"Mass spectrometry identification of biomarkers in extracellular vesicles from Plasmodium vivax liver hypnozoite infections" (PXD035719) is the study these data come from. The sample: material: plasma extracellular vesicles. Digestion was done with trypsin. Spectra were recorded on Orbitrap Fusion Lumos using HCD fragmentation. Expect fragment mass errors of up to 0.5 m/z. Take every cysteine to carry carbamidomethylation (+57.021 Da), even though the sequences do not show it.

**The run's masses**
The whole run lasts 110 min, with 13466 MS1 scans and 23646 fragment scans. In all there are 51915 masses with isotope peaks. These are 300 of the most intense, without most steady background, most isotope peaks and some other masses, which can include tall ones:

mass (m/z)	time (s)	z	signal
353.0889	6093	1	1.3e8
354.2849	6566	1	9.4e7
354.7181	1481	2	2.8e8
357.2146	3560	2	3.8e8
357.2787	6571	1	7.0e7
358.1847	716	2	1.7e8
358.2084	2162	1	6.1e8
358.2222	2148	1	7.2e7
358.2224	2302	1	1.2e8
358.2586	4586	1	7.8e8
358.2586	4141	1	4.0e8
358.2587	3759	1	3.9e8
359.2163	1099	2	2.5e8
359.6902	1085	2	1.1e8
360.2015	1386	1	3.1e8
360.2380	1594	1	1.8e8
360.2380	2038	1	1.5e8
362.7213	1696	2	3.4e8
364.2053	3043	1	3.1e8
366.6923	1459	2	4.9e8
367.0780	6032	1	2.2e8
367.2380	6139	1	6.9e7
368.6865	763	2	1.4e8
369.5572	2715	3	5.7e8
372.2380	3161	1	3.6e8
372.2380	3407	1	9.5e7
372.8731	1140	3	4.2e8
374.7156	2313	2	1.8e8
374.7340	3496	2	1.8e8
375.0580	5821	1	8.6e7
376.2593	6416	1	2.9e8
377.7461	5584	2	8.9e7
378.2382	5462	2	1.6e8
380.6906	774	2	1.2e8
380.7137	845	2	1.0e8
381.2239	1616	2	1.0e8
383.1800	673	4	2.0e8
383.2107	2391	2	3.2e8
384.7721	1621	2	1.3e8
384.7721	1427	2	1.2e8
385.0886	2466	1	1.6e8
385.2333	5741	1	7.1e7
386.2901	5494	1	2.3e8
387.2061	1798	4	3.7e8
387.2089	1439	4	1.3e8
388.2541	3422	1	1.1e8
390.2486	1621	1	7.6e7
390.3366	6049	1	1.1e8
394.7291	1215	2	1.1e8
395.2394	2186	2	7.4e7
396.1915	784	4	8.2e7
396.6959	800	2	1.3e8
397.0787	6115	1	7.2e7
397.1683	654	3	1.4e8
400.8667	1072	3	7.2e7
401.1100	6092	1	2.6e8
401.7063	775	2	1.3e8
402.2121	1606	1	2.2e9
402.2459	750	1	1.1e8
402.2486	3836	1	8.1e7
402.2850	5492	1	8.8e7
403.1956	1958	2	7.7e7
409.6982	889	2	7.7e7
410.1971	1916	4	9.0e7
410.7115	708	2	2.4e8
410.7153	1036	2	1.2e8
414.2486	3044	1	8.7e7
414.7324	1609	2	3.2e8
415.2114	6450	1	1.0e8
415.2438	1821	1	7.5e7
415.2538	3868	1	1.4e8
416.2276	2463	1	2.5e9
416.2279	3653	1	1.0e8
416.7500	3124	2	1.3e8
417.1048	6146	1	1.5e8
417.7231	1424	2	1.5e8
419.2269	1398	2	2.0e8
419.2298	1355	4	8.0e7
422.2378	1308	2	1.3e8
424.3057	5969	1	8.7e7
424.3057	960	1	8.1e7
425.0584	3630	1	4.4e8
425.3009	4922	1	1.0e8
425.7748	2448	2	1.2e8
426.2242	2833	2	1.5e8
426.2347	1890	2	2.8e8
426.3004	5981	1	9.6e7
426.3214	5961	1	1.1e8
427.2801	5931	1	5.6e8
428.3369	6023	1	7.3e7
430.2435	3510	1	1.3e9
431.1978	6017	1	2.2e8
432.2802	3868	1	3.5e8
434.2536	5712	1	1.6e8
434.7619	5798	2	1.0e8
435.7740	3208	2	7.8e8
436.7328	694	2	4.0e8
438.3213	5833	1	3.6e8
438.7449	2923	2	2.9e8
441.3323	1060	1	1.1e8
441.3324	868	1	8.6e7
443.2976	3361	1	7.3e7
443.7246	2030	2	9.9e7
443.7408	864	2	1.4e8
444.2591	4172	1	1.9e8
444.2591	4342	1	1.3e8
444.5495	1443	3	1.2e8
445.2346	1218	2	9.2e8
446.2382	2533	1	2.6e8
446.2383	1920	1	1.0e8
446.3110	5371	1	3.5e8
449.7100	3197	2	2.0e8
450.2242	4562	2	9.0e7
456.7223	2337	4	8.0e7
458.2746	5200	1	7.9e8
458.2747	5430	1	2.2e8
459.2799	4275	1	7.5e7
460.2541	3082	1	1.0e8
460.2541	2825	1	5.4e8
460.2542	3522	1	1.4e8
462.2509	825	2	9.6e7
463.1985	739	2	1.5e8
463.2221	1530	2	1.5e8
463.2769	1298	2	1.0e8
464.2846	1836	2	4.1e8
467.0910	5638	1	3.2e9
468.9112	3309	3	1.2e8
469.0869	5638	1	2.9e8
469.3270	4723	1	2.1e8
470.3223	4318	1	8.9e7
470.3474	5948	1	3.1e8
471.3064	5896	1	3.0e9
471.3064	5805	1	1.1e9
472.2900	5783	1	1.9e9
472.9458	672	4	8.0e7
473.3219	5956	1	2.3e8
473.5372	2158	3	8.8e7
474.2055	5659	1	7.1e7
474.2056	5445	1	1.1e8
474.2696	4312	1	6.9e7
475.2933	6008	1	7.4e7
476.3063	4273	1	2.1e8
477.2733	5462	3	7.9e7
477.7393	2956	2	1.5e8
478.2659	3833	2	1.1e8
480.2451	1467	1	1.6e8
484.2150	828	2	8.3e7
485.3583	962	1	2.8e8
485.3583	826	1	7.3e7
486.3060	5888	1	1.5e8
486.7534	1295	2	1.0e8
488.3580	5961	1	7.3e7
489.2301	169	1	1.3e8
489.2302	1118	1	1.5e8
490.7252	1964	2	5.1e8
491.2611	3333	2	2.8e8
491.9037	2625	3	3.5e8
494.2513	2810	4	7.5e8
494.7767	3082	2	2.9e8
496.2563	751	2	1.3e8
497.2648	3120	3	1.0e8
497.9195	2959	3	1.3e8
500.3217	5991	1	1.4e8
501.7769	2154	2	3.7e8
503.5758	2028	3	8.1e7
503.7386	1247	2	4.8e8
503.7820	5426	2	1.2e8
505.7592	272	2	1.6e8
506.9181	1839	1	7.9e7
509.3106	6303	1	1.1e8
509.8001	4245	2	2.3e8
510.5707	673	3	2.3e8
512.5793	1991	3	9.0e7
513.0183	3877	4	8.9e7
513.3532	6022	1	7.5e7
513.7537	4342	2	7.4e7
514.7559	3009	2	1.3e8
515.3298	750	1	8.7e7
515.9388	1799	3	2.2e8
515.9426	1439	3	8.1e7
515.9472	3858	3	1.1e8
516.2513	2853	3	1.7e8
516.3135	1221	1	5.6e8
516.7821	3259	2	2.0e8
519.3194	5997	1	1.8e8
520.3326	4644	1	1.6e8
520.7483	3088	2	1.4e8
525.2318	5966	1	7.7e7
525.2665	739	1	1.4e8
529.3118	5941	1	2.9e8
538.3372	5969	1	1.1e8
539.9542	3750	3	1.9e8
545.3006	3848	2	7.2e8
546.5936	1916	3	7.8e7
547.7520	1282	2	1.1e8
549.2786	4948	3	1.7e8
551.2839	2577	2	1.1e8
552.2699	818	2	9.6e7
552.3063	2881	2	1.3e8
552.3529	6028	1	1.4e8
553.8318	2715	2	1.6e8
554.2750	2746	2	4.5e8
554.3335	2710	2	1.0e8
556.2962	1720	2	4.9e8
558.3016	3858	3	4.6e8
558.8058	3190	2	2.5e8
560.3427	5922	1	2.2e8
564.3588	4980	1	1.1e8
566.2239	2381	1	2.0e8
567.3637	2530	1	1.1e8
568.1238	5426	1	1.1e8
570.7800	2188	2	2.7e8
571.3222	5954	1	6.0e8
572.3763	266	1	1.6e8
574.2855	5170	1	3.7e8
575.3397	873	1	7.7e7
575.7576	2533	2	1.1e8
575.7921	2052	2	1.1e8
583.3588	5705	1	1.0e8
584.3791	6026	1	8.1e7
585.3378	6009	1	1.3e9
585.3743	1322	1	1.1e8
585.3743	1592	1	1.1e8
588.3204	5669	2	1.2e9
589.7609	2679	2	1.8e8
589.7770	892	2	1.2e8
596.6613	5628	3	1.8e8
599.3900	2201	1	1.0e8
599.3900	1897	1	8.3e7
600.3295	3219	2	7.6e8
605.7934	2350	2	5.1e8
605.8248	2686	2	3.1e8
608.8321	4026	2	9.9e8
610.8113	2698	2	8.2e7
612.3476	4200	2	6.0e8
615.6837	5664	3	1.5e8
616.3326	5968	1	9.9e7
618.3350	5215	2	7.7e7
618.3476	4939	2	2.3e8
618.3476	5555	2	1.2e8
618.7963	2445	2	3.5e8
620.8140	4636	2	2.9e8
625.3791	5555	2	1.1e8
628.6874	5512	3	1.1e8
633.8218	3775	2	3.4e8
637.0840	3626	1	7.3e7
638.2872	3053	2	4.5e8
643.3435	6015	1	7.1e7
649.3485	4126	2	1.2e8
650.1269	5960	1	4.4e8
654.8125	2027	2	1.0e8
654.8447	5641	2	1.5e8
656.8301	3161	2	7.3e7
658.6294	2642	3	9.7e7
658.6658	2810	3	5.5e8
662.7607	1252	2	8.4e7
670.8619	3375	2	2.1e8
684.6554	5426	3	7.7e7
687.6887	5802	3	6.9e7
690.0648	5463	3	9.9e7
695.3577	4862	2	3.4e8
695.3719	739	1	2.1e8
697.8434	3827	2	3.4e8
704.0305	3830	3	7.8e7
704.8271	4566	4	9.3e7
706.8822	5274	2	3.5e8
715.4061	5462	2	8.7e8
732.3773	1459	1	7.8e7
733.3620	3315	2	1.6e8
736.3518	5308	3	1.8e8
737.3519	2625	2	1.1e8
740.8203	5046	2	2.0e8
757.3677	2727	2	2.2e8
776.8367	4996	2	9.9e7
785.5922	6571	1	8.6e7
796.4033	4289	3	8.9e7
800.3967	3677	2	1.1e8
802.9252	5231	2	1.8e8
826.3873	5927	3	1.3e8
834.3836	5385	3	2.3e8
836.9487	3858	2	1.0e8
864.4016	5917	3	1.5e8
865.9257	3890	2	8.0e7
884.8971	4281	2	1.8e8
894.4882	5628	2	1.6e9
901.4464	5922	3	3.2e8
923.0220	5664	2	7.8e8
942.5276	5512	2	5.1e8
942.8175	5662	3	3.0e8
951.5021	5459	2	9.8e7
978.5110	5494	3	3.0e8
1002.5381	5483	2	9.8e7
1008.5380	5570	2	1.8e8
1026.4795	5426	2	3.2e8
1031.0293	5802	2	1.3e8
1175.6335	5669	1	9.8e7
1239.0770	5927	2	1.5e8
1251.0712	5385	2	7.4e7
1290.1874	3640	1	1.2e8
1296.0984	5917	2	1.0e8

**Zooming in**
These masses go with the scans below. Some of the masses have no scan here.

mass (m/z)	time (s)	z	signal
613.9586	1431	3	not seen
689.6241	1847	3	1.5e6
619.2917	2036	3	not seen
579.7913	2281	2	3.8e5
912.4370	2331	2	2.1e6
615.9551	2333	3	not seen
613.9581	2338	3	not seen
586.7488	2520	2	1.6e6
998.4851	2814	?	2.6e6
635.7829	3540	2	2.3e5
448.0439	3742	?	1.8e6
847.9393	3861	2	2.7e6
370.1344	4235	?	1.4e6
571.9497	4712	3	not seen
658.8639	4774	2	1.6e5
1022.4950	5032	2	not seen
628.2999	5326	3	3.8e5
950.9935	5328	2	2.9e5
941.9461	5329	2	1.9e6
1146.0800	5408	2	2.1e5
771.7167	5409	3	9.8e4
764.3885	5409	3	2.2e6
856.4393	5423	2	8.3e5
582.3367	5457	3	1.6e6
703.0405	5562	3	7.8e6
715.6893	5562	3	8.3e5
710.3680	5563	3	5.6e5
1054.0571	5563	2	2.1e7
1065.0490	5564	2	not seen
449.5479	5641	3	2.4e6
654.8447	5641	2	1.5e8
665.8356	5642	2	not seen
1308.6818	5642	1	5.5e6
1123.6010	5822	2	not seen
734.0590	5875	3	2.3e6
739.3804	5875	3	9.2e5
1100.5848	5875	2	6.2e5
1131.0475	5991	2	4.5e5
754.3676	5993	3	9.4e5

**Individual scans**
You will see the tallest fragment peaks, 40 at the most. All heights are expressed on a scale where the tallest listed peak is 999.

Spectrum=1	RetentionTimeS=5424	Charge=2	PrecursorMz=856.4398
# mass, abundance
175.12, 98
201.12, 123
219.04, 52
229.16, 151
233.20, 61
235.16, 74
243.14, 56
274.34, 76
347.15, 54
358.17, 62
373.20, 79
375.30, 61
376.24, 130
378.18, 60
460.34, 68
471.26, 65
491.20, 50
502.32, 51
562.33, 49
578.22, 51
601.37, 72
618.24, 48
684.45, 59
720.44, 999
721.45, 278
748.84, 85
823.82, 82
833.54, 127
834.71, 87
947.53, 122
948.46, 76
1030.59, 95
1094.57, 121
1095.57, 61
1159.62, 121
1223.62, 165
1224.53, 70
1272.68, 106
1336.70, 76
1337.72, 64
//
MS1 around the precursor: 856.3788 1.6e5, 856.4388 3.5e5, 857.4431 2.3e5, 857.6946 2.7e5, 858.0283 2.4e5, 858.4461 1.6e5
First choice: EVFLEM[Oxidation]NIPYSVVR (high)
Annotated peaks: 175.12 -> y1+, 201.12 -> a2+, 229.16 -> b2+, 274.34 -> y2+, 358.17 -> b3-H2O+, 373.20 -> y3+, 376.24 -> b3+, 460.34 -> y4+, 471.26 -> b4-H2O+, 601.37 -> b5-NH3+, 618.24 -> b5+, 720.44 -> y6+, 721.45 -> y6+ isotope, 833.54 -> y7+, 834.71 -> y7+ isotope, 947.53 -> y8+, 948.46 -> y8+ isotope, 1094.57 -> y9+, 1095.57 -> y9+ isotope, 1223.62 -> y10+, 1224.53 -> y10+ isotope, 1336.70 -> y11+, 1337.72 -> y11+ isotope

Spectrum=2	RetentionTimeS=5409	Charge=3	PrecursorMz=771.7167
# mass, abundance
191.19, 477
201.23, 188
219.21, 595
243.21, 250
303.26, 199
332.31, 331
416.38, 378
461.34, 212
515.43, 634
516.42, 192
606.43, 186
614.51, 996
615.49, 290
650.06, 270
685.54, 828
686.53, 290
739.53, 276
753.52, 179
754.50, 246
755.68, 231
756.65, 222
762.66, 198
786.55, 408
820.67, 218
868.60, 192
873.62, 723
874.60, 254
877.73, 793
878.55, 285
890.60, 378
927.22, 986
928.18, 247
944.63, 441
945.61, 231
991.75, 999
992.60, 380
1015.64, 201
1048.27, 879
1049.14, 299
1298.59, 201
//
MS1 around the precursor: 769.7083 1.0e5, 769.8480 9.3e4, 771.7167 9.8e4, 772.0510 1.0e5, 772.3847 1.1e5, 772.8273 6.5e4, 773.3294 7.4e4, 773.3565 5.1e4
First choice: AFLEVNEEGSEAAASTAVVIAGR with a sodium ion in place of a proton (+21.982 Da); the site is not settled (fairly high)
Annotated peaks: 191.19 -> a2+, 201.23 -> b2-H2O+, 219.21 -> b2+, 303.26 -> y3+, 332.31 -> b3+, 416.38 -> y4+, 461.34 -> b4+, 515.43 -> y5+, 516.42 -> y5+ isotope, 614.51 -> y6+, 615.49 -> y6+ isotope, 650.06 -> b12++, 685.54 -> y7+, 686.53 -> y7+ isotope, 786.55 -> y8+, 820.67 -> y17++, 868.60 -> y18-H2O++, 873.62 -> y9+, 874.60 -> y9+ isotope, 877.73 -> y18++, 927.22 -> y19++, 944.63 -> y10+, 945.61 -> y10+ isotope, 991.75 -> y20++, 1015.64 -> y11+, 1048.27 -> y21++, 1298.59 -> b12+

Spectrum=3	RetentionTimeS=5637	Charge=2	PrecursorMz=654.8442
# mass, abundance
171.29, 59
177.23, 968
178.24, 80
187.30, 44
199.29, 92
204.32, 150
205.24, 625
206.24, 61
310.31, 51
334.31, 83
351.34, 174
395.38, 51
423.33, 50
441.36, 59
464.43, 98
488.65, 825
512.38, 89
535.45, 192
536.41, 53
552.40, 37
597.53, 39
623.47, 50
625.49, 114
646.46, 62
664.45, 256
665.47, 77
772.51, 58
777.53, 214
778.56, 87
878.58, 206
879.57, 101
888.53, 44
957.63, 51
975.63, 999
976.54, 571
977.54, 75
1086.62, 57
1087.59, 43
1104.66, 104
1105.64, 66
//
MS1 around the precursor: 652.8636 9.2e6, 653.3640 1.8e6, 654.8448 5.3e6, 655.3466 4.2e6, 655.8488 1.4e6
First choice: GFEPTLEALFGK (high)
Annotated peaks: 177.23 -> a2+, 204.32 -> y2+, 205.24 -> b2+, 334.31 -> b3+ or y3-NH3+, 351.34 -> y3+, 464.43 -> y4+, 488.65 -> y9++, 535.45 -> y5+, 536.41 -> y5+ isotope, 664.45 -> y6+, 665.47 -> y6+ isotope, 777.53 -> y7+, 778.56 -> y7+ isotope, 878.58 -> y8+, 879.57 -> y8+ isotope, 957.63 -> y9-H2O+, 975.63 -> y9+, 976.54 -> y9+ isotope, 1086.62 -> y10-H2O+, 1104.66 -> y10+, 1105.64 -> b10+

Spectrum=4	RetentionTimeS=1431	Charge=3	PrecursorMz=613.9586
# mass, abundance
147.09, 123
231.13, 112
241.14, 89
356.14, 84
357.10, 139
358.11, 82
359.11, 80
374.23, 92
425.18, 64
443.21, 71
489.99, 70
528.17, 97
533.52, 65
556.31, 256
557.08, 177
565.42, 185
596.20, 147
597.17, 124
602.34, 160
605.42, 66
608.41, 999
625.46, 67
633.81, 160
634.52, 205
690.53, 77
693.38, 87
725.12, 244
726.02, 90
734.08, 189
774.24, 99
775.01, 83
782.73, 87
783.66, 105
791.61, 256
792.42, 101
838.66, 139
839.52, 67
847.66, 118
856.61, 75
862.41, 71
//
First choice: EEDSLHWQRP[Oxidation]GDVQK (low); EEDSLHW[Oxidation]QRPGDVQK (very low)
Positional isomers that this scan does not fully resolve.
Annotated peaks (best match): 147.09 -> y1+, 231.13 -> a2+ or b4++, 241.14 -> b2-H2O+, 374.23 -> y3+ or b3+, 443.21 -> b4-H2O+, 528.17 -> y13+++ or y5-H2O+, 556.31 -> b5-H2O+ or y9-H2O++, 565.42 -> y9++ or b14+++, 633.81 -> y10++, 690.53 -> y11++, 734.08 -> y12++ or b12++, 783.66 -> b13++, 791.61 -> y13++, 847.66 -> b14++

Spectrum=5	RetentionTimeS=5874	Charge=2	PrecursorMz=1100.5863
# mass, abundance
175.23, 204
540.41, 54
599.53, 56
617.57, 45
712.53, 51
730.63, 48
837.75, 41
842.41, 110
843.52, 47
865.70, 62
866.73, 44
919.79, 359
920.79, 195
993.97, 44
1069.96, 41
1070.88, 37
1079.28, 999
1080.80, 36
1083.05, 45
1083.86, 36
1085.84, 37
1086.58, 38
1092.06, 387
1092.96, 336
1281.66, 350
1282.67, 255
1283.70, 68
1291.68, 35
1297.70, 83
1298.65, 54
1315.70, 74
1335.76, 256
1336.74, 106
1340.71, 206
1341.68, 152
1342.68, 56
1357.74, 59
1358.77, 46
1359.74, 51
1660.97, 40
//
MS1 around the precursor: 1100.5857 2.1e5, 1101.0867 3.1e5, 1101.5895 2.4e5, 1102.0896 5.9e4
First choice: not identified

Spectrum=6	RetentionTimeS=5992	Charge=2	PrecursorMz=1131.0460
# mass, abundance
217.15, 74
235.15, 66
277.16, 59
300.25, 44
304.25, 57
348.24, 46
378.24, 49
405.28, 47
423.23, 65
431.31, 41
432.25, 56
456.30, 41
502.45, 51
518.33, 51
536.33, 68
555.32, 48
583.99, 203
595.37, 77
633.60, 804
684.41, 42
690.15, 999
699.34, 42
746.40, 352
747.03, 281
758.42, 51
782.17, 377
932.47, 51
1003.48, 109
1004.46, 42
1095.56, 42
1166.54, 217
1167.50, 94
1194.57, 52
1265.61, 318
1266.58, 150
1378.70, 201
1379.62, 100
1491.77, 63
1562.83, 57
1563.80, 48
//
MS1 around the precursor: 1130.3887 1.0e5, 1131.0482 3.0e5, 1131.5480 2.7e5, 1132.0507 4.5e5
First choice: APSAEVEM[Oxidation]TAYVLLAYLTSES (high)
Annotated peaks: 217.15 -> y2-H2O+, 235.15 -> y2+, 304.25 -> y3-H2O+, 405.28 -> y4-H2O+, 423.23 -> y4+, 456.30 -> b5+, 518.33 -> y5-H2O+, 536.33 -> y5+, 555.32 -> b6+, 684.41 -> b7+, 699.34 -> y6+, 932.47 -> b9+, 1003.48 -> b10+, 1004.46 -> b10+ isotope, 1095.56 -> y10+, 1166.54 -> b11+, 1167.50 -> b11+ isotope, 1265.61 -> b12+, 1266.58 -> b12+ isotope, 1378.70 -> b13+, 1379.62 -> b13+ isotope, 1491.77 -> b14+, 1562.83 -> b15+, 1563.80 -> b15+ isotope

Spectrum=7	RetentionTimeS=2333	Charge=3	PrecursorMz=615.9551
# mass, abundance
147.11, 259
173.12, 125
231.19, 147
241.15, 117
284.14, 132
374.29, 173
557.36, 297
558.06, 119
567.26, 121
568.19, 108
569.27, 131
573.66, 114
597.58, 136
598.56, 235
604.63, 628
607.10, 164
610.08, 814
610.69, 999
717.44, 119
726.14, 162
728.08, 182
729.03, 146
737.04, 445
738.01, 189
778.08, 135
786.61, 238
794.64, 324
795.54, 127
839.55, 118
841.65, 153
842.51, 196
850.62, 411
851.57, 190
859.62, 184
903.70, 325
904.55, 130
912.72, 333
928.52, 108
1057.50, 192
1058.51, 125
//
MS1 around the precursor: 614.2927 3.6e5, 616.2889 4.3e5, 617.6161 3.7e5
First choice: EEDSLHWQRPGDVQK plus a sodium ion in place of a proton (+21.982 Da), site not determined (very low)
Annotated peaks: 147.11 -> y1+, 231.19 -> a2+ or b4++, 241.15 -> b2-H2O+, 374.29 -> y3+, 610.08 -> p-H2O+++, 728.08 -> b12-H2O++ or y12-H2O++, 737.04 -> y12++ or b12++, 786.61 -> b13++, 794.64 -> y13++, 841.65 -> b14-H2O++, 850.62 -> b14++

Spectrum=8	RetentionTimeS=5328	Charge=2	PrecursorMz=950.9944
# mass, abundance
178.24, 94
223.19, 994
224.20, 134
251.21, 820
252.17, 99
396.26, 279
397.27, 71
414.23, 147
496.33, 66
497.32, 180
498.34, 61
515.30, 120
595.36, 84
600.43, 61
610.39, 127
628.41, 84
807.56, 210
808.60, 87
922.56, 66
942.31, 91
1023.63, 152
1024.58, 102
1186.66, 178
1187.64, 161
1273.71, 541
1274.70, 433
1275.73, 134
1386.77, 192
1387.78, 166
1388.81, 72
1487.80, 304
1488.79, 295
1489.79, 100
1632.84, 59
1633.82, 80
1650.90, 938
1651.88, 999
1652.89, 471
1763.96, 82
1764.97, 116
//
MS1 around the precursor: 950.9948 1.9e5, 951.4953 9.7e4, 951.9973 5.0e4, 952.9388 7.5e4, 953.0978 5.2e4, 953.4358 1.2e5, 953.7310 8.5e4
First choice: HIYTISYTDLVVASYR (high)
Annotated peaks: 223.19 -> a2+, 251.21 -> b2+, 396.26 -> b3-H2O+, 414.23 -> b3+, 496.33 -> y4+, 497.32 -> b4-H2O+, 498.34 -> b4-H2O+ isotope, 515.30 -> b4+, 595.36 -> y5+, 600.43 -> a5+, 610.39 -> b5-H2O+, 628.41 -> b5+, 807.56 -> y7+, 808.60 -> y7+ isotope, 922.56 -> y8+, 942.31 -> p-H2O++, 1023.63 -> y9+, 1024.58 -> y9+ isotope, 1186.66 -> y10+, 1187.64 -> y10+ isotope, 1273.71 -> y11+, 1274.70 -> y11+ isotope, 1386.77 -> y12+, 1487.80 -> y13+, 1488.79 -> y13+ isotope, 1632.84 -> y14-H2O+, 1633.82 -> y14-NH3+, 1650.90 -> y14+, 1651.88 -> y14+ isotope, 1763.96 -> y15+

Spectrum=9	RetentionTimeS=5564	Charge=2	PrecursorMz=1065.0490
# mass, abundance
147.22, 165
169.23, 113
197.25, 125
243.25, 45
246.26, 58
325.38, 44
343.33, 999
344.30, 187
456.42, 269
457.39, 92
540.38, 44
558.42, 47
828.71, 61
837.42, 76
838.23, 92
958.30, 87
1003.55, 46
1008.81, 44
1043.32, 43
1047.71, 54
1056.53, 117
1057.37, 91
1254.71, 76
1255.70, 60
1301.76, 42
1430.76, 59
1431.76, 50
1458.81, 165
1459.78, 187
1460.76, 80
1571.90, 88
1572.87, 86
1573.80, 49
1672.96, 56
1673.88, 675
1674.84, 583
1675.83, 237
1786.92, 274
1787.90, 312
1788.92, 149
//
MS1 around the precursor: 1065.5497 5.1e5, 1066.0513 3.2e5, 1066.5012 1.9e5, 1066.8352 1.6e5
First choice: LTNQTLGFSFAVEQDIPVK and a sodium ion in place of a proton (+21.982 Da), position not fixed by the fragments (fairly high)
Annotated peaks: 147.22 -> y1+, 197.25 -> b2-H2O+, 246.26 -> y2+, 325.38 -> y3-H2O+, 343.33 -> y3+, 456.42 -> y4+, 540.38 -> b5-H2O+, 558.42 -> b5+, 958.30 -> y17++, 1003.55 -> y9-NH3+, 1008.81 -> y18++, 1254.71 -> y11+, 1255.70 -> y11+ isotope, 1430.76 -> b13+, 1431.76 -> b13+ isotope, 1458.81 -> y13+, 1459.78 -> y13+ isotope, 1571.90 -> y14+, 1572.87 -> y14+ isotope, 1672.96 -> y15+, 1673.88 -> b15+, 1674.84 -> b15+ isotope, 1786.92 -> b16+, 1787.90 -> b16+ isotope

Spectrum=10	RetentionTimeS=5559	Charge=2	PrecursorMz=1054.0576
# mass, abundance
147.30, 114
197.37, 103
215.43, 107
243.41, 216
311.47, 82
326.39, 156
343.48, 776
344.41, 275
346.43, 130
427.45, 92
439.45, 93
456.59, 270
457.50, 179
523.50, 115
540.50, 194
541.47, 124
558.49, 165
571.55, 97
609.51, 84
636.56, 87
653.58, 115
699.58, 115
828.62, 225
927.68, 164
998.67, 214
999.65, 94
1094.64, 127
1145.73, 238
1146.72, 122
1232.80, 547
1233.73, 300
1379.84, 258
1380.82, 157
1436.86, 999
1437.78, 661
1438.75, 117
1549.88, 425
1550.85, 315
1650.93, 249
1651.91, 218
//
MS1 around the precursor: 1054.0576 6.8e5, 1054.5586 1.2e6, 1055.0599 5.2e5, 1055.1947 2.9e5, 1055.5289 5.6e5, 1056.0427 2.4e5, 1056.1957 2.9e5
Against scan 9, the neutral mass is about 21.98 Da lighter. Shared peaks include scan 9's b5+, y1+, y3+ and y4+. Shifted by that mass: scan 9's y11+ to 1232.80, y13+ to 1436.86, y14+ to 1549.88, y15+ to 1650.93.
First choice: LTNQTLGFSFAVEQDIPVK (high)
Annotated peaks: 147.30 -> y1+, 197.37 -> b2-H2O+, 215.43 -> b2+, 326.39 -> y3-NH3+, 343.48 -> y3+, 439.45 -> y4-NH3+ or b4-H2O+, 456.59 -> y4+, 540.50 -> b5-H2O+, 558.49 -> b5+, 571.55 -> y5+, 653.58 -> b6-H2O+, 699.58 -> y6+, 828.62 -> y7+, 927.68 -> y8+, 998.67 -> y9+, 999.65 -> y9+ isotope, 1145.73 -> y10+, 1146.72 -> y10+ isotope, 1232.80 -> y11+, 1233.73 -> y11+ isotope, 1379.84 -> y12+, 1380.82 -> y12+ isotope, 1436.86 -> y13+, 1437.78 -> y13+ isotope, 1549.88 -> y14+, 1550.85 -> y14+ isotope, 1650.93 -> y15+

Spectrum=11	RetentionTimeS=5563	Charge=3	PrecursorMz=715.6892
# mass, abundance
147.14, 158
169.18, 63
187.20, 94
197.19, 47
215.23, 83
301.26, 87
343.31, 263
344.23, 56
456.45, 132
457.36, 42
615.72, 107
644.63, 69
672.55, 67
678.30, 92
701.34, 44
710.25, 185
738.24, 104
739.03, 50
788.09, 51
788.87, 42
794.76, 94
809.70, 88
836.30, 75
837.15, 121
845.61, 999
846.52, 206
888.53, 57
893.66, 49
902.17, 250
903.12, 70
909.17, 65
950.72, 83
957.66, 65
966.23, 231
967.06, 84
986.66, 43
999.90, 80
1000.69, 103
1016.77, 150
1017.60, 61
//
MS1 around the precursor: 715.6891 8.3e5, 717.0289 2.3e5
Compared with scan 10, this peptide measures about 37.95 Da heavier. The peaks in common include scan 10's b2+, y1+, y3+ and y4+.
First choice: LTNQTLGFSFAVEQDIPVK with a calcium ion in place of two protons (+37.947 Da) (unlocalised) (fairly high)
Annotated peaks: 147.14 -> y1+, 187.20 -> a2+, 197.19 -> b2-H2O+, 215.23 -> b2+, 301.26 -> a3+, 343.31 -> y3+, 456.45 -> y4+, 738.24 -> y13++, 788.09 -> b14++, 794.76 -> y14++, 845.61 -> b15++, 902.17 -> b16++, 909.17 -> y16++, 950.72 -> b17++, 966.23 -> y17++, 999.90 -> b18++, 1016.77 -> y18++

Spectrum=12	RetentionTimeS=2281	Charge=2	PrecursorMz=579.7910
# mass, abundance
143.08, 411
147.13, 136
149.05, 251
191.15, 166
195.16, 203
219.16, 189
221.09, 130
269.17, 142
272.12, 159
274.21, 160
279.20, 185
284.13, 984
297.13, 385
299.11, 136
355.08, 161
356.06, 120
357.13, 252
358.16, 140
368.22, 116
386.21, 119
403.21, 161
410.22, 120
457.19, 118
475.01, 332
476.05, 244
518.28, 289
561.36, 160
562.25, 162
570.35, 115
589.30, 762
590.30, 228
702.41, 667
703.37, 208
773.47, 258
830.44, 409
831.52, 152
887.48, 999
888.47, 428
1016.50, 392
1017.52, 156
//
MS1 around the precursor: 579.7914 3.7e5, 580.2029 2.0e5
First choice: AAEGGALADEVR (high)
Annotated peaks: 143.08 -> b2+, 272.12 -> b3+, 274.21 -> y2+, 368.22 -> b5-H2O+, 386.21 -> b5+, 403.21 -> y3+, 457.19 -> b6+, 518.28 -> y4+, 570.35 -> b7+, 589.30 -> y5+, 590.30 -> y5+ isotope, 702.41 -> y6+, 703.37 -> y6+ isotope, 773.47 -> y7+, 830.44 -> y8+, 831.52 -> y8+ isotope, 887.48 -> y9+, 888.47 -> y9+ isotope, 1016.50 -> y10+, 1017.52 -> y10+ isotope

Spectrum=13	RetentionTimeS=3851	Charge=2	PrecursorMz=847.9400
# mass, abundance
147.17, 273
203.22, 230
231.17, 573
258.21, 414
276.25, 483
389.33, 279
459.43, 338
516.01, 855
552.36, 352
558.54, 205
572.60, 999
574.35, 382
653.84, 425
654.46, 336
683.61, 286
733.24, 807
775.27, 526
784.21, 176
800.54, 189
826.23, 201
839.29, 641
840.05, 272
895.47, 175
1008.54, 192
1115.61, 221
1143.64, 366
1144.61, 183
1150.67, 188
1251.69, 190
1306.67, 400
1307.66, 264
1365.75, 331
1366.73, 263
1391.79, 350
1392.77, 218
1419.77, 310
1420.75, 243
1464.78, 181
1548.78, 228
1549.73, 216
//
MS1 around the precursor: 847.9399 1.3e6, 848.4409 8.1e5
First choice: no peptide assigned

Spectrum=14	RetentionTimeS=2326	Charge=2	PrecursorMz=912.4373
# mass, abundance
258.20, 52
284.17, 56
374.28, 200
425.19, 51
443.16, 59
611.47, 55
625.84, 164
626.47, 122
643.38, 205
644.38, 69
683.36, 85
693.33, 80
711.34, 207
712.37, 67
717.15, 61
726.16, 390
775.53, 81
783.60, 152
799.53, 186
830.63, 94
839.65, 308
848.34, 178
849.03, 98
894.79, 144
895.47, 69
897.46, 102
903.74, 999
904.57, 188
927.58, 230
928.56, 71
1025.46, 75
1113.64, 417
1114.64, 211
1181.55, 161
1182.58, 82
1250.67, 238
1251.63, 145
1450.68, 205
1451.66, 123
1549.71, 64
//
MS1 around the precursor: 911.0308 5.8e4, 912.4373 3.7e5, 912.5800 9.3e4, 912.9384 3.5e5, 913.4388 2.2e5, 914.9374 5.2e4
First choice: EEDSLHWQRPGDVQK (high)
Annotated peaks: 258.20 -> y2-NH3+, 374.28 -> y3+, 443.16 -> b4-H2O+, 625.84 -> y10++, 643.38 -> y6+, 644.38 -> y6+ isotope, 683.36 -> a6+, 693.33 -> b6-H2O+, 711.34 -> b6+, 712.37 -> b6+ isotope, 726.16 -> y12++ or b12++, 775.53 -> b13++, 783.60 -> y13++, 799.53 -> y7+, 839.65 -> b14++, 848.34 -> y14++, 897.46 -> b7+, 903.74 -> p-H2O++, 927.58 -> y8+, 928.56 -> y8+ isotope, 1025.46 -> b8+, 1113.64 -> y9+, 1114.64 -> y9+ isotope, 1181.55 -> b9+, 1182.58 -> b9+ isotope, 1250.67 -> y10+, 1251.63 -> y10+ isotope, 1450.68 -> b12+, 1451.66 -> b12+ isotope, 1549.71 -> b13+

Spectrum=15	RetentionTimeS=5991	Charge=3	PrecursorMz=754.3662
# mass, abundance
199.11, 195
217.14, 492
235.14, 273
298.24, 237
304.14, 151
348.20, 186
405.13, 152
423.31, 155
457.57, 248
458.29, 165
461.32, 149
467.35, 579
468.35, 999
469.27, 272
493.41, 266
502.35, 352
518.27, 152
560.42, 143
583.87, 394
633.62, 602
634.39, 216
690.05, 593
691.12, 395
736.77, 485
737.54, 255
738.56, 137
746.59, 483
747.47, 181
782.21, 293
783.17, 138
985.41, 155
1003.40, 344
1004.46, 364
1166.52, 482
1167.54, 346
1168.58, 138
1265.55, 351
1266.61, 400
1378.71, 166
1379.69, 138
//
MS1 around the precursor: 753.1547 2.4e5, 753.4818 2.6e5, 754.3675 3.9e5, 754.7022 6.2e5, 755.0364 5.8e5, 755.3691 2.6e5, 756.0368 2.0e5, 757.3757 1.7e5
Same neutral mass as scan 6, at another charge and at about the same time. Recurring here: scan 6's b10+, b11+, b12+, b13+, y2+ and y4+.
First choice: APSAEVEM[Oxidation]TAYVLLAYLTSES (fairly high)
Annotated peaks: 235.14 -> y2+, 304.14 -> y3-H2O+, 405.13 -> y4-H2O+, 423.31 -> y4+, 493.41 -> b10-H2O++, 502.35 -> b10++, 518.27 -> y5-H2O+, 583.87 -> b11++, 633.62 -> b12++, 690.05 -> b13++, 746.59 -> b14++, 782.21 -> b15++, 985.41 -> b10-H2O+, 1003.40 -> b10+, 1166.52 -> b11+, 1167.54 -> b11+ isotope, 1265.55 -> b12+, 1378.71 -> b13+, 1379.69 -> b13+ isotope

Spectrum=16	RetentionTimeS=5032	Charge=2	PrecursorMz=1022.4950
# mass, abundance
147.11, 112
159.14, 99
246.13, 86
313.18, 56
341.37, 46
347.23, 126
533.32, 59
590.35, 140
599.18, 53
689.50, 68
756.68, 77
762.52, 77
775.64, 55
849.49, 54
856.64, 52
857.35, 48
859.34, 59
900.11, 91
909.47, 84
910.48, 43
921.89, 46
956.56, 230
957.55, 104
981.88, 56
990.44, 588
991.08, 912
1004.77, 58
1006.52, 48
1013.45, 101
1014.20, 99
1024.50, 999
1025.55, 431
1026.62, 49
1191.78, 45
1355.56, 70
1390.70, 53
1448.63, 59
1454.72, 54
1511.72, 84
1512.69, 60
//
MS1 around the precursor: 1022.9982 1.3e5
First choice: ALREEYFDPSM[Oxidation]VGWTVK (high)
Annotated peaks: 147.11 -> y1+, 159.14 -> W immonium, 246.13 -> y2+, 313.18 -> a3+, 341.37 -> b3+, 347.23 -> y3+, 533.32 -> y4+, 590.35 -> y5+, 689.50 -> y6+, 762.52 -> b6+, 849.49 -> b14++, 900.11 -> b15++, 909.47 -> b7+, 910.48 -> b7+ isotope, 1006.52 -> b8-H2O+, 1013.45 -> p-H2O++, 1024.50 -> b8+, 1025.55 -> b8+ isotope, 1355.56 -> b11+, 1454.72 -> b12+, 1511.72 -> b13+, 1512.69 -> b13+ isotope

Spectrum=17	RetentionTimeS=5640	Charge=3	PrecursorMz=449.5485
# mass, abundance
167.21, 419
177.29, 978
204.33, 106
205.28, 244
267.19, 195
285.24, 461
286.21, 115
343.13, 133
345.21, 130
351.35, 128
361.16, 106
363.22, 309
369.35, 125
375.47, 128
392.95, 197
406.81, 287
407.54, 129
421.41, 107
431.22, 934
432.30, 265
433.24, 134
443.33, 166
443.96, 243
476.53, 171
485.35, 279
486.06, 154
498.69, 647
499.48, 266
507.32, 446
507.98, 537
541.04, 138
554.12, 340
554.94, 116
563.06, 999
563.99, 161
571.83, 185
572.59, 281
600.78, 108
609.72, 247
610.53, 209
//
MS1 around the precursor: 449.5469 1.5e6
First choice: no reliable match

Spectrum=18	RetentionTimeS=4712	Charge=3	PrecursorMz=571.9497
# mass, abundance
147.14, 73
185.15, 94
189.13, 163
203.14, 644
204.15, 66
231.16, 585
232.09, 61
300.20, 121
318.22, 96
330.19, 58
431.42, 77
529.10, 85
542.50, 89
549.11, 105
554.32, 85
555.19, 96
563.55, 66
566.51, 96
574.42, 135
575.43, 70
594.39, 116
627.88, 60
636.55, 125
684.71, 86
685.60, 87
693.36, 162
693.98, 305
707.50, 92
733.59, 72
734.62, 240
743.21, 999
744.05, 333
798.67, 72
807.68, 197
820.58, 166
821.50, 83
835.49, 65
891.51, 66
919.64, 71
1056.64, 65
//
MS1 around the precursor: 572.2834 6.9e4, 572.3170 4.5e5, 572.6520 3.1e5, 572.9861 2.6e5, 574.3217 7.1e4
First choice: unknown

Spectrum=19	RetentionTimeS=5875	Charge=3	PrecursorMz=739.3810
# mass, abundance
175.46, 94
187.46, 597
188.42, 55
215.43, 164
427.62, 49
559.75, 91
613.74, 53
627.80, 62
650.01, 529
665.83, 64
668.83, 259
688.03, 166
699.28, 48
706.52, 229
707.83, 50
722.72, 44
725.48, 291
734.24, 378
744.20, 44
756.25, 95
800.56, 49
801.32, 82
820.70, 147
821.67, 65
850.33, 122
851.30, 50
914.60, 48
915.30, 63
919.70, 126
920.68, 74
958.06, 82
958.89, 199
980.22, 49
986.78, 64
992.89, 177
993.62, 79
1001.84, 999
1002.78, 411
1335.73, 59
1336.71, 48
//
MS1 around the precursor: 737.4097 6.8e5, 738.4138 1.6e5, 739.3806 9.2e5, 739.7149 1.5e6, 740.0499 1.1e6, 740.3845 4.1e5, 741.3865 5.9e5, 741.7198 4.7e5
First choice: none found

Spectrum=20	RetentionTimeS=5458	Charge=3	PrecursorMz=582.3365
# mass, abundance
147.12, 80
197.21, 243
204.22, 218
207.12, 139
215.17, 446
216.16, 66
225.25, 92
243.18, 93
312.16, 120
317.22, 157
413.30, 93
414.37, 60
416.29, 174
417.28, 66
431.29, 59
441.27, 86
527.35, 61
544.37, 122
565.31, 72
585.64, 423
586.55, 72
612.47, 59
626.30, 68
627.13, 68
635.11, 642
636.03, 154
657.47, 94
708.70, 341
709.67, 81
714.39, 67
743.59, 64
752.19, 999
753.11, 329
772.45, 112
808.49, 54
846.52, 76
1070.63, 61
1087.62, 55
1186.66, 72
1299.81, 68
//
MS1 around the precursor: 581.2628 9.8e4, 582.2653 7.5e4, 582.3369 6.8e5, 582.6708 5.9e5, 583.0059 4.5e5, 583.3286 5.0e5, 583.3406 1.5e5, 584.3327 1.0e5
First choice: ELSFVRLQDLQVLGK (high)
Annotated peaks: 147.12 -> y1+, 204.22 -> y2+, 215.17 -> a2+, 225.25 -> b2-H2O+, 243.18 -> b2+, 312.16 -> b3-H2O+, 317.22 -> y3+, 416.29 -> y4+, 417.28 -> y4+ isotope, 527.35 -> y5-NH3+, 544.37 -> y5+, 585.64 -> y10++, 635.11 -> y11++, 657.47 -> y6+, 708.70 -> y12++, 714.39 -> b6-H2O+, 752.19 -> y13++, 772.45 -> y7+, 808.49 -> y14++, 1070.63 -> b9-H2O+

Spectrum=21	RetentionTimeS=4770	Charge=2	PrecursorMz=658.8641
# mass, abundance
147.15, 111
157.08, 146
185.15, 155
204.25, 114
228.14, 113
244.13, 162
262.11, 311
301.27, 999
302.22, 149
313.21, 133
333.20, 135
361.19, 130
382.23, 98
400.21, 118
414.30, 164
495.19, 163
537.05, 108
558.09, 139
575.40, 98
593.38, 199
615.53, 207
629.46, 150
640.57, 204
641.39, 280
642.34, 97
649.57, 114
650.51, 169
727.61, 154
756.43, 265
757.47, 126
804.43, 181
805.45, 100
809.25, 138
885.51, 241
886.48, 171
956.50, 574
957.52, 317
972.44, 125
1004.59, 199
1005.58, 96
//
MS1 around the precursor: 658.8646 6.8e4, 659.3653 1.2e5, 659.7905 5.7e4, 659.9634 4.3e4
First choice: SPQSIYNLLPGK (high)
Annotated peaks: 147.15 -> y1+, 157.08 -> a2+, 185.15 -> b2+, 204.25 -> y2+, 301.27 -> y3+, 313.21 -> b3+, 382.23 -> b4-H2O+, 400.21 -> b4+, 414.30 -> y4+, 495.19 -> b5-H2O+, 615.53 -> y11++, 641.39 -> y6+, 642.34 -> y6+ isotope, 804.43 -> y7+, 805.45 -> y7+ isotope, 885.51 -> b8-H2O+, 1004.59 -> y9+, 1005.58 -> y9+ isotope

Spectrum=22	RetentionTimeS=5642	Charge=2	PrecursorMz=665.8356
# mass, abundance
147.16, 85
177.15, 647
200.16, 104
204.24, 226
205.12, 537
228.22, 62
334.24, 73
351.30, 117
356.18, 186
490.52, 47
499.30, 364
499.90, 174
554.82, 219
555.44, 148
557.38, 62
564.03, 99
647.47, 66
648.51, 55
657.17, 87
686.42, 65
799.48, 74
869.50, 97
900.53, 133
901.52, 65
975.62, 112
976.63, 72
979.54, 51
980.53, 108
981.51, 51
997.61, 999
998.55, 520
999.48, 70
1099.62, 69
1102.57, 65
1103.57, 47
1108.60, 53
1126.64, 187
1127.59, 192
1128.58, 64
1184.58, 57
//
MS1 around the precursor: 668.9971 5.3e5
Compared with scan 3, the neutral mass is about 21.98 Da heavier. The peaks in common include scan 3's b2+, y2+ and y3+. Moved by the same mass: that scan's b10+ to 1127.59, y6+ to 686.42, y7+ to 799.48, y8+ to 900.53, y9+ to 997.61.
First choice: GFEPTLEALFGK and a sodium ion in place of a proton (+21.982 Da), position not fixed by the fragments (fairly high)
Annotated peaks: 147.16 -> y1+, 177.15 -> a2+, 204.24 -> y2+, 205.12 -> b2+, 351.30 -> y3+, 490.52 -> y9-H2O++, 499.30 -> y9++, 554.82 -> y10-H2O++, 564.03 -> y10++, 657.17 -> p-H2O++, 686.42 -> y6+, 799.48 -> y7+, 900.53 -> y8+, 901.52 -> y8+ isotope, 979.54 -> y9-H2O+, 980.53 -> b9+, 981.51 -> b9+ isotope, 997.61 -> y9+, 998.55 -> y9+ isotope, 1099.62 -> a10+, 1108.60 -> y10-H2O+, 1126.64 -> y10+, 1127.59 -> b10+, 1128.58 -> b10+ isotope, 1184.58 -> b11+

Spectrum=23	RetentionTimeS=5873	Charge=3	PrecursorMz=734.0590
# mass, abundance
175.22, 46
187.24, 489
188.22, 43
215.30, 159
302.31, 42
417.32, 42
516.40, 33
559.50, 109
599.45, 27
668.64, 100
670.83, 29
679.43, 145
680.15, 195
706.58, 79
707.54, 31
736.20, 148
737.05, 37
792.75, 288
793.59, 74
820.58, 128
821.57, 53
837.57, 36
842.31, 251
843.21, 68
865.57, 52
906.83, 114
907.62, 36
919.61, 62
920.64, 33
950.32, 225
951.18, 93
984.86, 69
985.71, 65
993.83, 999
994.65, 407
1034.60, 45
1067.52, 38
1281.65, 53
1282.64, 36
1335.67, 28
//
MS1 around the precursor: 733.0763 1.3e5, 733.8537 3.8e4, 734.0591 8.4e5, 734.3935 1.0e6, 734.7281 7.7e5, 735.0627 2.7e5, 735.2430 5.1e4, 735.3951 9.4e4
First choice: unknown

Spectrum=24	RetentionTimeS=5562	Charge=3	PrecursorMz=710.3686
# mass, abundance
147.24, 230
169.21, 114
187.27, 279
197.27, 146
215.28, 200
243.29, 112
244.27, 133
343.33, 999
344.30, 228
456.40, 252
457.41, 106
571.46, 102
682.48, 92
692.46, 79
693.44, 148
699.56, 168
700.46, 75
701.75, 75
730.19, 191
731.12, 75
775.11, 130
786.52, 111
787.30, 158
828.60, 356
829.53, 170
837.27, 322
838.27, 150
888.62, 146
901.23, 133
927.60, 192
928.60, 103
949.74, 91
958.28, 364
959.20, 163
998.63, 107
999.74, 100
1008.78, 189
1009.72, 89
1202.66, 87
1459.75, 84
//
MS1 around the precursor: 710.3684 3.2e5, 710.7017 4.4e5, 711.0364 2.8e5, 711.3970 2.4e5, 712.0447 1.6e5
First choice: unassigned

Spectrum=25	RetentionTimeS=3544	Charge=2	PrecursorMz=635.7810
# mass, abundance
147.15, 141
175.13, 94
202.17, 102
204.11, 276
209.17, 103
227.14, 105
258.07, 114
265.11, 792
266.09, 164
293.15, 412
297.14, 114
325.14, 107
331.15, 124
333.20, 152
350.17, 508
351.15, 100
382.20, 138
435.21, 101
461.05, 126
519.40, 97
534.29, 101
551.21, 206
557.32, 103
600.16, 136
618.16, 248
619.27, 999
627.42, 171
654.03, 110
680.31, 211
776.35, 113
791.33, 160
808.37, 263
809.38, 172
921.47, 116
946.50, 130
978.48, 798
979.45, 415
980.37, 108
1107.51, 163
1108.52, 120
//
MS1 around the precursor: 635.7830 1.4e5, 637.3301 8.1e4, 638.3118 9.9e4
First choice: YEGLQEW[Dioxidation]EGK (fairly high)
Annotated peaks: 147.15 -> y1+, 204.11 -> y2+, 265.11 -> a2+, 293.15 -> b2+, 333.20 -> y3+, 350.17 -> b3+, 351.15 -> b3+ isotope, 435.21 -> a4+, 534.29 -> y4-NH3+, 551.21 -> y4+, 680.31 -> y5+, 791.33 -> y6-NH3+, 808.37 -> y6+, 809.38 -> y6+ isotope, 921.47 -> y7+, 978.48 -> y8+, 979.45 -> y8+ isotope, 1107.51 -> y9+, 1108.52 -> y9+ isotope

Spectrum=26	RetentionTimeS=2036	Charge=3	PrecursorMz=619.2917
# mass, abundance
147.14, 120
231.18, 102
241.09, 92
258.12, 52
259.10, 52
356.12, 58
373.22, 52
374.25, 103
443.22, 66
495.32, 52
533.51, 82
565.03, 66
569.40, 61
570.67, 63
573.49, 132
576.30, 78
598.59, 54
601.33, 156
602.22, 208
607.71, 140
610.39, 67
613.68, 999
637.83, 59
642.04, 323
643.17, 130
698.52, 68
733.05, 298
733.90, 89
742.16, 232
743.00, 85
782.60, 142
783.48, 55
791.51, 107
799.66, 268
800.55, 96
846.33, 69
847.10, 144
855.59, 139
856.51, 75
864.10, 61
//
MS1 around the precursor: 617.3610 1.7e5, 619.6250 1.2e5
Relative to scan 14, this peptide measures about 31.99 Da heavier. Shifted by that mass, divided by the ion's charge: that scan's b13++ to 791.51, b14++ to 855.59, y10++ to 642.04, y14++ to 864.10.
First choice: EEDSLHW[Dioxidation]QRPGDVQK (medium)
Annotated peaks: 147.14 -> y1+, 231.18 -> a2+ or b4++, 241.09 -> b2-H2O+, 258.12 -> y2-NH3+, 374.25 -> y3+ or b3+, 443.22 -> b4-H2O+, 533.51 -> y13+++, 573.49 -> y9++, 607.71 -> b9++, 613.68 -> p-H2O+++, 642.04 -> y10++, 698.52 -> y11++, 733.05 -> b12-H2O++ or y12-H2O++, 742.16 -> y12++ or b12++, 782.60 -> b13-H2O++, 791.51 -> b13++, 799.66 -> y13++ or y7+, 855.59 -> b14++, 864.10 -> y14++

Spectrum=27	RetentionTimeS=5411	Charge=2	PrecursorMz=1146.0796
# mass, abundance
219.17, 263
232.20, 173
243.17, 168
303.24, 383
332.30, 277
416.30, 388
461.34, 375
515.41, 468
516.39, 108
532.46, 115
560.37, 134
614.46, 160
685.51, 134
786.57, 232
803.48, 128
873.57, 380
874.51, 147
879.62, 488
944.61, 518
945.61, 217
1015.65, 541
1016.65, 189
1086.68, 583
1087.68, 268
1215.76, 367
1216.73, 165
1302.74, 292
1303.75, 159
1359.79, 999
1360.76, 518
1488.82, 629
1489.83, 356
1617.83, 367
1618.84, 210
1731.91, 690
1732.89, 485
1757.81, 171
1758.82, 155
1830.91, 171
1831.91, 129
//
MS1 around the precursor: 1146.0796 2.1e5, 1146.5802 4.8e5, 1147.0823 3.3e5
Compared with scan 2, the neutral mass is about 21.98 Da lighter. Recurring here: scan 2's y4+, y5+, y6+, y7+, y8+, y9+, y10+ and y11+.
First choice: AFLEVNEEGSEAAASTAVVIAGR (high)
Annotated peaks: 219.17 -> b2+, 232.20 -> y2+, 303.24 -> y3+, 332.30 -> b3+, 416.30 -> y4+, 461.34 -> b4+, 515.41 -> y5+, 516.39 -> y5+ isotope, 532.46 -> a5+, 560.37 -> b5+, 614.46 -> y6+, 685.51 -> y7+, 786.57 -> y8+, 803.48 -> b7+, 873.57 -> y9+, 874.51 -> y9+ isotope, 944.61 -> y10+, 945.61 -> y10+ isotope, 1015.65 -> y11+, 1016.65 -> y11+ isotope, 1086.68 -> y12+, 1087.68 -> y12+ isotope, 1215.76 -> y13+, 1216.73 -> y13+ isotope, 1302.74 -> y14+, 1303.75 -> y14+ isotope, 1359.79 -> y15+, 1360.76 -> y15+ isotope, 1488.82 -> y16+, 1489.83 -> y16+ isotope, 1617.83 -> y17+, 1618.84 -> y17+ isotope, 1731.91 -> y18+, 1732.89 -> y18+ isotope, 1830.91 -> y19+, 1831.91 -> y19+ isotope

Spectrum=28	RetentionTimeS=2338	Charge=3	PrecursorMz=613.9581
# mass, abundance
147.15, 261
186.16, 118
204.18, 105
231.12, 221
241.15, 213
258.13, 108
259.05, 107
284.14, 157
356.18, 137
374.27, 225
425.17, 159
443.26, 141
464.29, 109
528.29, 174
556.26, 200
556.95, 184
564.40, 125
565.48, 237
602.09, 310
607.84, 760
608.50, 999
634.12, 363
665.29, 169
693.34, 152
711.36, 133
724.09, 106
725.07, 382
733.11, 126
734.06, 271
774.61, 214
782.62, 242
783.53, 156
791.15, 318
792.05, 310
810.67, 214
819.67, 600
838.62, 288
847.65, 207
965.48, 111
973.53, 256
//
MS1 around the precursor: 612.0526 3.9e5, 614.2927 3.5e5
First choice: EEDSLHW[Oxidation]QRPGDVQK (low); EEDSLHWQRP[Oxidation]GDVQK (low)
Positional isomers that this scan does not fully resolve.
Annotated peaks (best match): 147.15 -> y1+, 231.12 -> a2+ or b4++, 241.15 -> b2-H2O+, 258.13 -> y2-NH3+, 374.27 -> y3+, 443.26 -> b4-H2O+, 464.29 -> y8++, 528.29 -> y5-H2O+ or y13+++, 556.26 -> b5-H2O+ or y9-H2O++, 565.48 -> y9++ or b14+++, 607.84 -> p-H2O+++, 634.12 -> y10++, 693.34 -> b6-H2O+, 711.36 -> b6+, 725.07 -> b12-H2O++ or y12-H2O++, 734.06 -> y12++ or b12++, 774.61 -> b13-H2O++, 791.15 -> y13++, 838.62 -> b14-H2O++, 847.65 -> b14++

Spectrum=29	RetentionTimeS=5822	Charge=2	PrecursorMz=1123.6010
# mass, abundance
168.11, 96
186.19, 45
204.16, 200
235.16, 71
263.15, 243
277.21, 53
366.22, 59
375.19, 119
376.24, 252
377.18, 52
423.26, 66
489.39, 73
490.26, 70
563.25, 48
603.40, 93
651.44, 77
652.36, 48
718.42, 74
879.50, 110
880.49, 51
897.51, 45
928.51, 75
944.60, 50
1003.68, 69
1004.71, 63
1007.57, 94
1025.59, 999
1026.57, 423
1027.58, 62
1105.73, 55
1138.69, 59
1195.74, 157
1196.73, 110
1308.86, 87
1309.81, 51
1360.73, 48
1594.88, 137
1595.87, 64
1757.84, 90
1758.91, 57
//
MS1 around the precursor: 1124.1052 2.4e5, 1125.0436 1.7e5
First choice: VYIIYGNDLGLPPIDLDLDK (high)
Annotated peaks: 235.16 -> a2+, 263.15 -> b2+, 375.19 -> y3+, 376.24 -> b3+, 377.18 -> b3+ isotope, 489.39 -> b4+, 490.26 -> y4+, 603.40 -> y5+, 652.36 -> b5+, 718.42 -> y6+, 879.50 -> y16++, 928.51 -> y8+, 1007.57 -> y9-H2O+, 1025.59 -> y9+, 1026.57 -> y9+ isotope, 1138.69 -> y10+, 1195.74 -> y11+, 1196.73 -> y11+ isotope, 1308.86 -> y12+, 1309.81 -> y12+ isotope, 1594.88 -> y15+, 1595.87 -> y15+ isotope, 1757.84 -> y16+, 1758.91 -> y16+ isotope

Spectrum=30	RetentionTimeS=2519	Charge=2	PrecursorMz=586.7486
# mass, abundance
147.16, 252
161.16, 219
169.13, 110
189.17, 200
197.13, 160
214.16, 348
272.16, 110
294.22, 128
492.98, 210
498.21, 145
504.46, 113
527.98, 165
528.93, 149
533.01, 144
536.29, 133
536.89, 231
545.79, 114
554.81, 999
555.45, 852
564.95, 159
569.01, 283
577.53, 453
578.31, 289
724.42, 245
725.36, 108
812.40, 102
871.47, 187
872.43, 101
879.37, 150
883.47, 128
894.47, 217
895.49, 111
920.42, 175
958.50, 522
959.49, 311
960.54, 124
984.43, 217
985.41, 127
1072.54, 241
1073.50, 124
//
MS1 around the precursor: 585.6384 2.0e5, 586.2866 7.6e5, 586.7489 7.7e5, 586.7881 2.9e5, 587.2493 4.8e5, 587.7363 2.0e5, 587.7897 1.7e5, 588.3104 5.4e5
First choice: TSTADYAM[Oxidation]FK with a sodium ion in place of a proton (+21.982 Da) (unlocalised) (fairly high)
Annotated peaks: 147.16 -> y1+, 161.16 -> a2+, 189.17 -> b2+, 272.16 -> b3-H2O+, 294.22 -> y2+, 492.98 -> y8++, 498.21 -> b5+, 536.29 -> y9++, 577.53 -> p-H2O++, 812.40 -> y6+, 879.37 -> b8+, 883.47 -> y7+, 984.43 -> y8+, 985.41 -> y8+ isotope

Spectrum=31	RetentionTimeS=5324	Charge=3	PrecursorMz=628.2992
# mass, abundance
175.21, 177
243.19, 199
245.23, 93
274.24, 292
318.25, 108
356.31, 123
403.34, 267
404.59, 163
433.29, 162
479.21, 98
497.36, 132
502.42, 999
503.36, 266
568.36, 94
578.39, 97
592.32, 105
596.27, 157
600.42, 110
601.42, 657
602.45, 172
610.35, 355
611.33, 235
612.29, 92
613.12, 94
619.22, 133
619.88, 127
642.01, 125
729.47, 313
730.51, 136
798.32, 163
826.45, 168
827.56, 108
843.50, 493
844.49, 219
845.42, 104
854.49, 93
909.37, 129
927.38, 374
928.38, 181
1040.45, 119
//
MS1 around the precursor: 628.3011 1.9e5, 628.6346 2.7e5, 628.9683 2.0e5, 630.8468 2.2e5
First choice: M[Oxidation]GLDYSDEINQVVEVR (high)
Annotated peaks: 175.21 -> y1+, 274.24 -> y2+, 318.25 -> b3+, 403.34 -> y3+, 433.29 -> b4+, 479.21 -> y8++, 502.42 -> y4+, 503.36 -> y4+ isotope, 596.27 -> b5+, 601.42 -> y5+, 602.45 -> y5+ isotope, 642.01 -> b11++, 729.47 -> y6+, 730.51 -> y6+ isotope, 798.32 -> b7+, 826.45 -> y7-NH3+, 827.56 -> y7-NH3+ isotope, 843.50 -> y7+, 844.49 -> y7+ isotope, 909.37 -> b8-H2O+, 927.38 -> b8+, 928.38 -> b8+ isotope, 1040.45 -> b9+

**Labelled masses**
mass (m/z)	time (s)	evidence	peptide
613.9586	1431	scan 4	EEDSLHWQRP[Oxidation]GDVQK (only a guess)
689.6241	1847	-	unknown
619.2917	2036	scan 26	EEDSLHW[Dioxidation]QRPGDVQK (uncertain)
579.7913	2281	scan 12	AAEGGALADEVR
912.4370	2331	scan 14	EEDSLHWQRPGDVQK
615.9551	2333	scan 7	EEDSLHWQRPGDVQK + a sodium ion in place of a proton (+21.982 Da) (site open) (only a guess)
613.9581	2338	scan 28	EEDSLHW[Oxidation]QRPGDVQK (site uncertain)
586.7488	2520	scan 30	TSTADYAM[Oxidation]FK and a sodium ion in place of a proton (+21.982 Da), position not fixed by the fragments
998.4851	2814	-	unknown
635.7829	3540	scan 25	YEGLQEW[Dioxidation]EGK
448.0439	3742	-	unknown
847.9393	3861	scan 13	unknown
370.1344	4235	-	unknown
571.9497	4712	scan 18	unknown
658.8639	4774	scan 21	SPQSIYNLLPGK
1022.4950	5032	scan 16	ALREEYFDPSM[Oxidation]VGWTVK
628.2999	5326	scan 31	M[Oxidation]GLDYSDEINQVVEVR
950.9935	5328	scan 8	HIYTISYTDLVVASYR
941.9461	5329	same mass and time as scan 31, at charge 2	M[Oxidation]GLDYSDEINQVVEVR
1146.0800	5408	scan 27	AFLEVNEEGSEAAASTAVVIAGR
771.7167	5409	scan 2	AFLEVNEEGSEAAASTAVVIAGR with a sodium ion in place of a proton (+21.982 Da); the site is not settled
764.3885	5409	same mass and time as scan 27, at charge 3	AFLEVNEEGSEAAASTAVVIAGR
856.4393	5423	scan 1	EVFLEM[Oxidation]NIPYSVVR
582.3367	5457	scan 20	ELSFVRLQDLQVLGK
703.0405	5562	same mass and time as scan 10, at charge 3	LTNQTLGFSFAVEQDIPVK
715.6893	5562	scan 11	LTNQTLGFSFAVEQDIPVK with a calcium ion in place of two protons (+37.947 Da); the site is not settled
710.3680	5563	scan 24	unknown
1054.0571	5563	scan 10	LTNQTLGFSFAVEQDIPVK
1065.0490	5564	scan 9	LTNQTLGFSFAVEQDIPVK + a sodium ion in place of a proton (+21.982 Da) (site open)
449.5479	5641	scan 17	unknown
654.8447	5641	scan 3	GFEPTLEALFGK
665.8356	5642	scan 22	GFEPTLEALFGK, carrying a sodium ion in place of a proton (+21.982 Da) at an undetermined site
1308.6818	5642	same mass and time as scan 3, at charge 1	GFEPTLEALFGK
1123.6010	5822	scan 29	VYIIYGNDLGLPPIDLDLDK
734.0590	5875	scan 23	unknown
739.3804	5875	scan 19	unknown
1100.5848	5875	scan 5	unknown
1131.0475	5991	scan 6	APSAEVEM[Oxidation]TAYVLLAYLTSES
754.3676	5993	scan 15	APSAEVEM[Oxidation]TAYVLLAYLTSES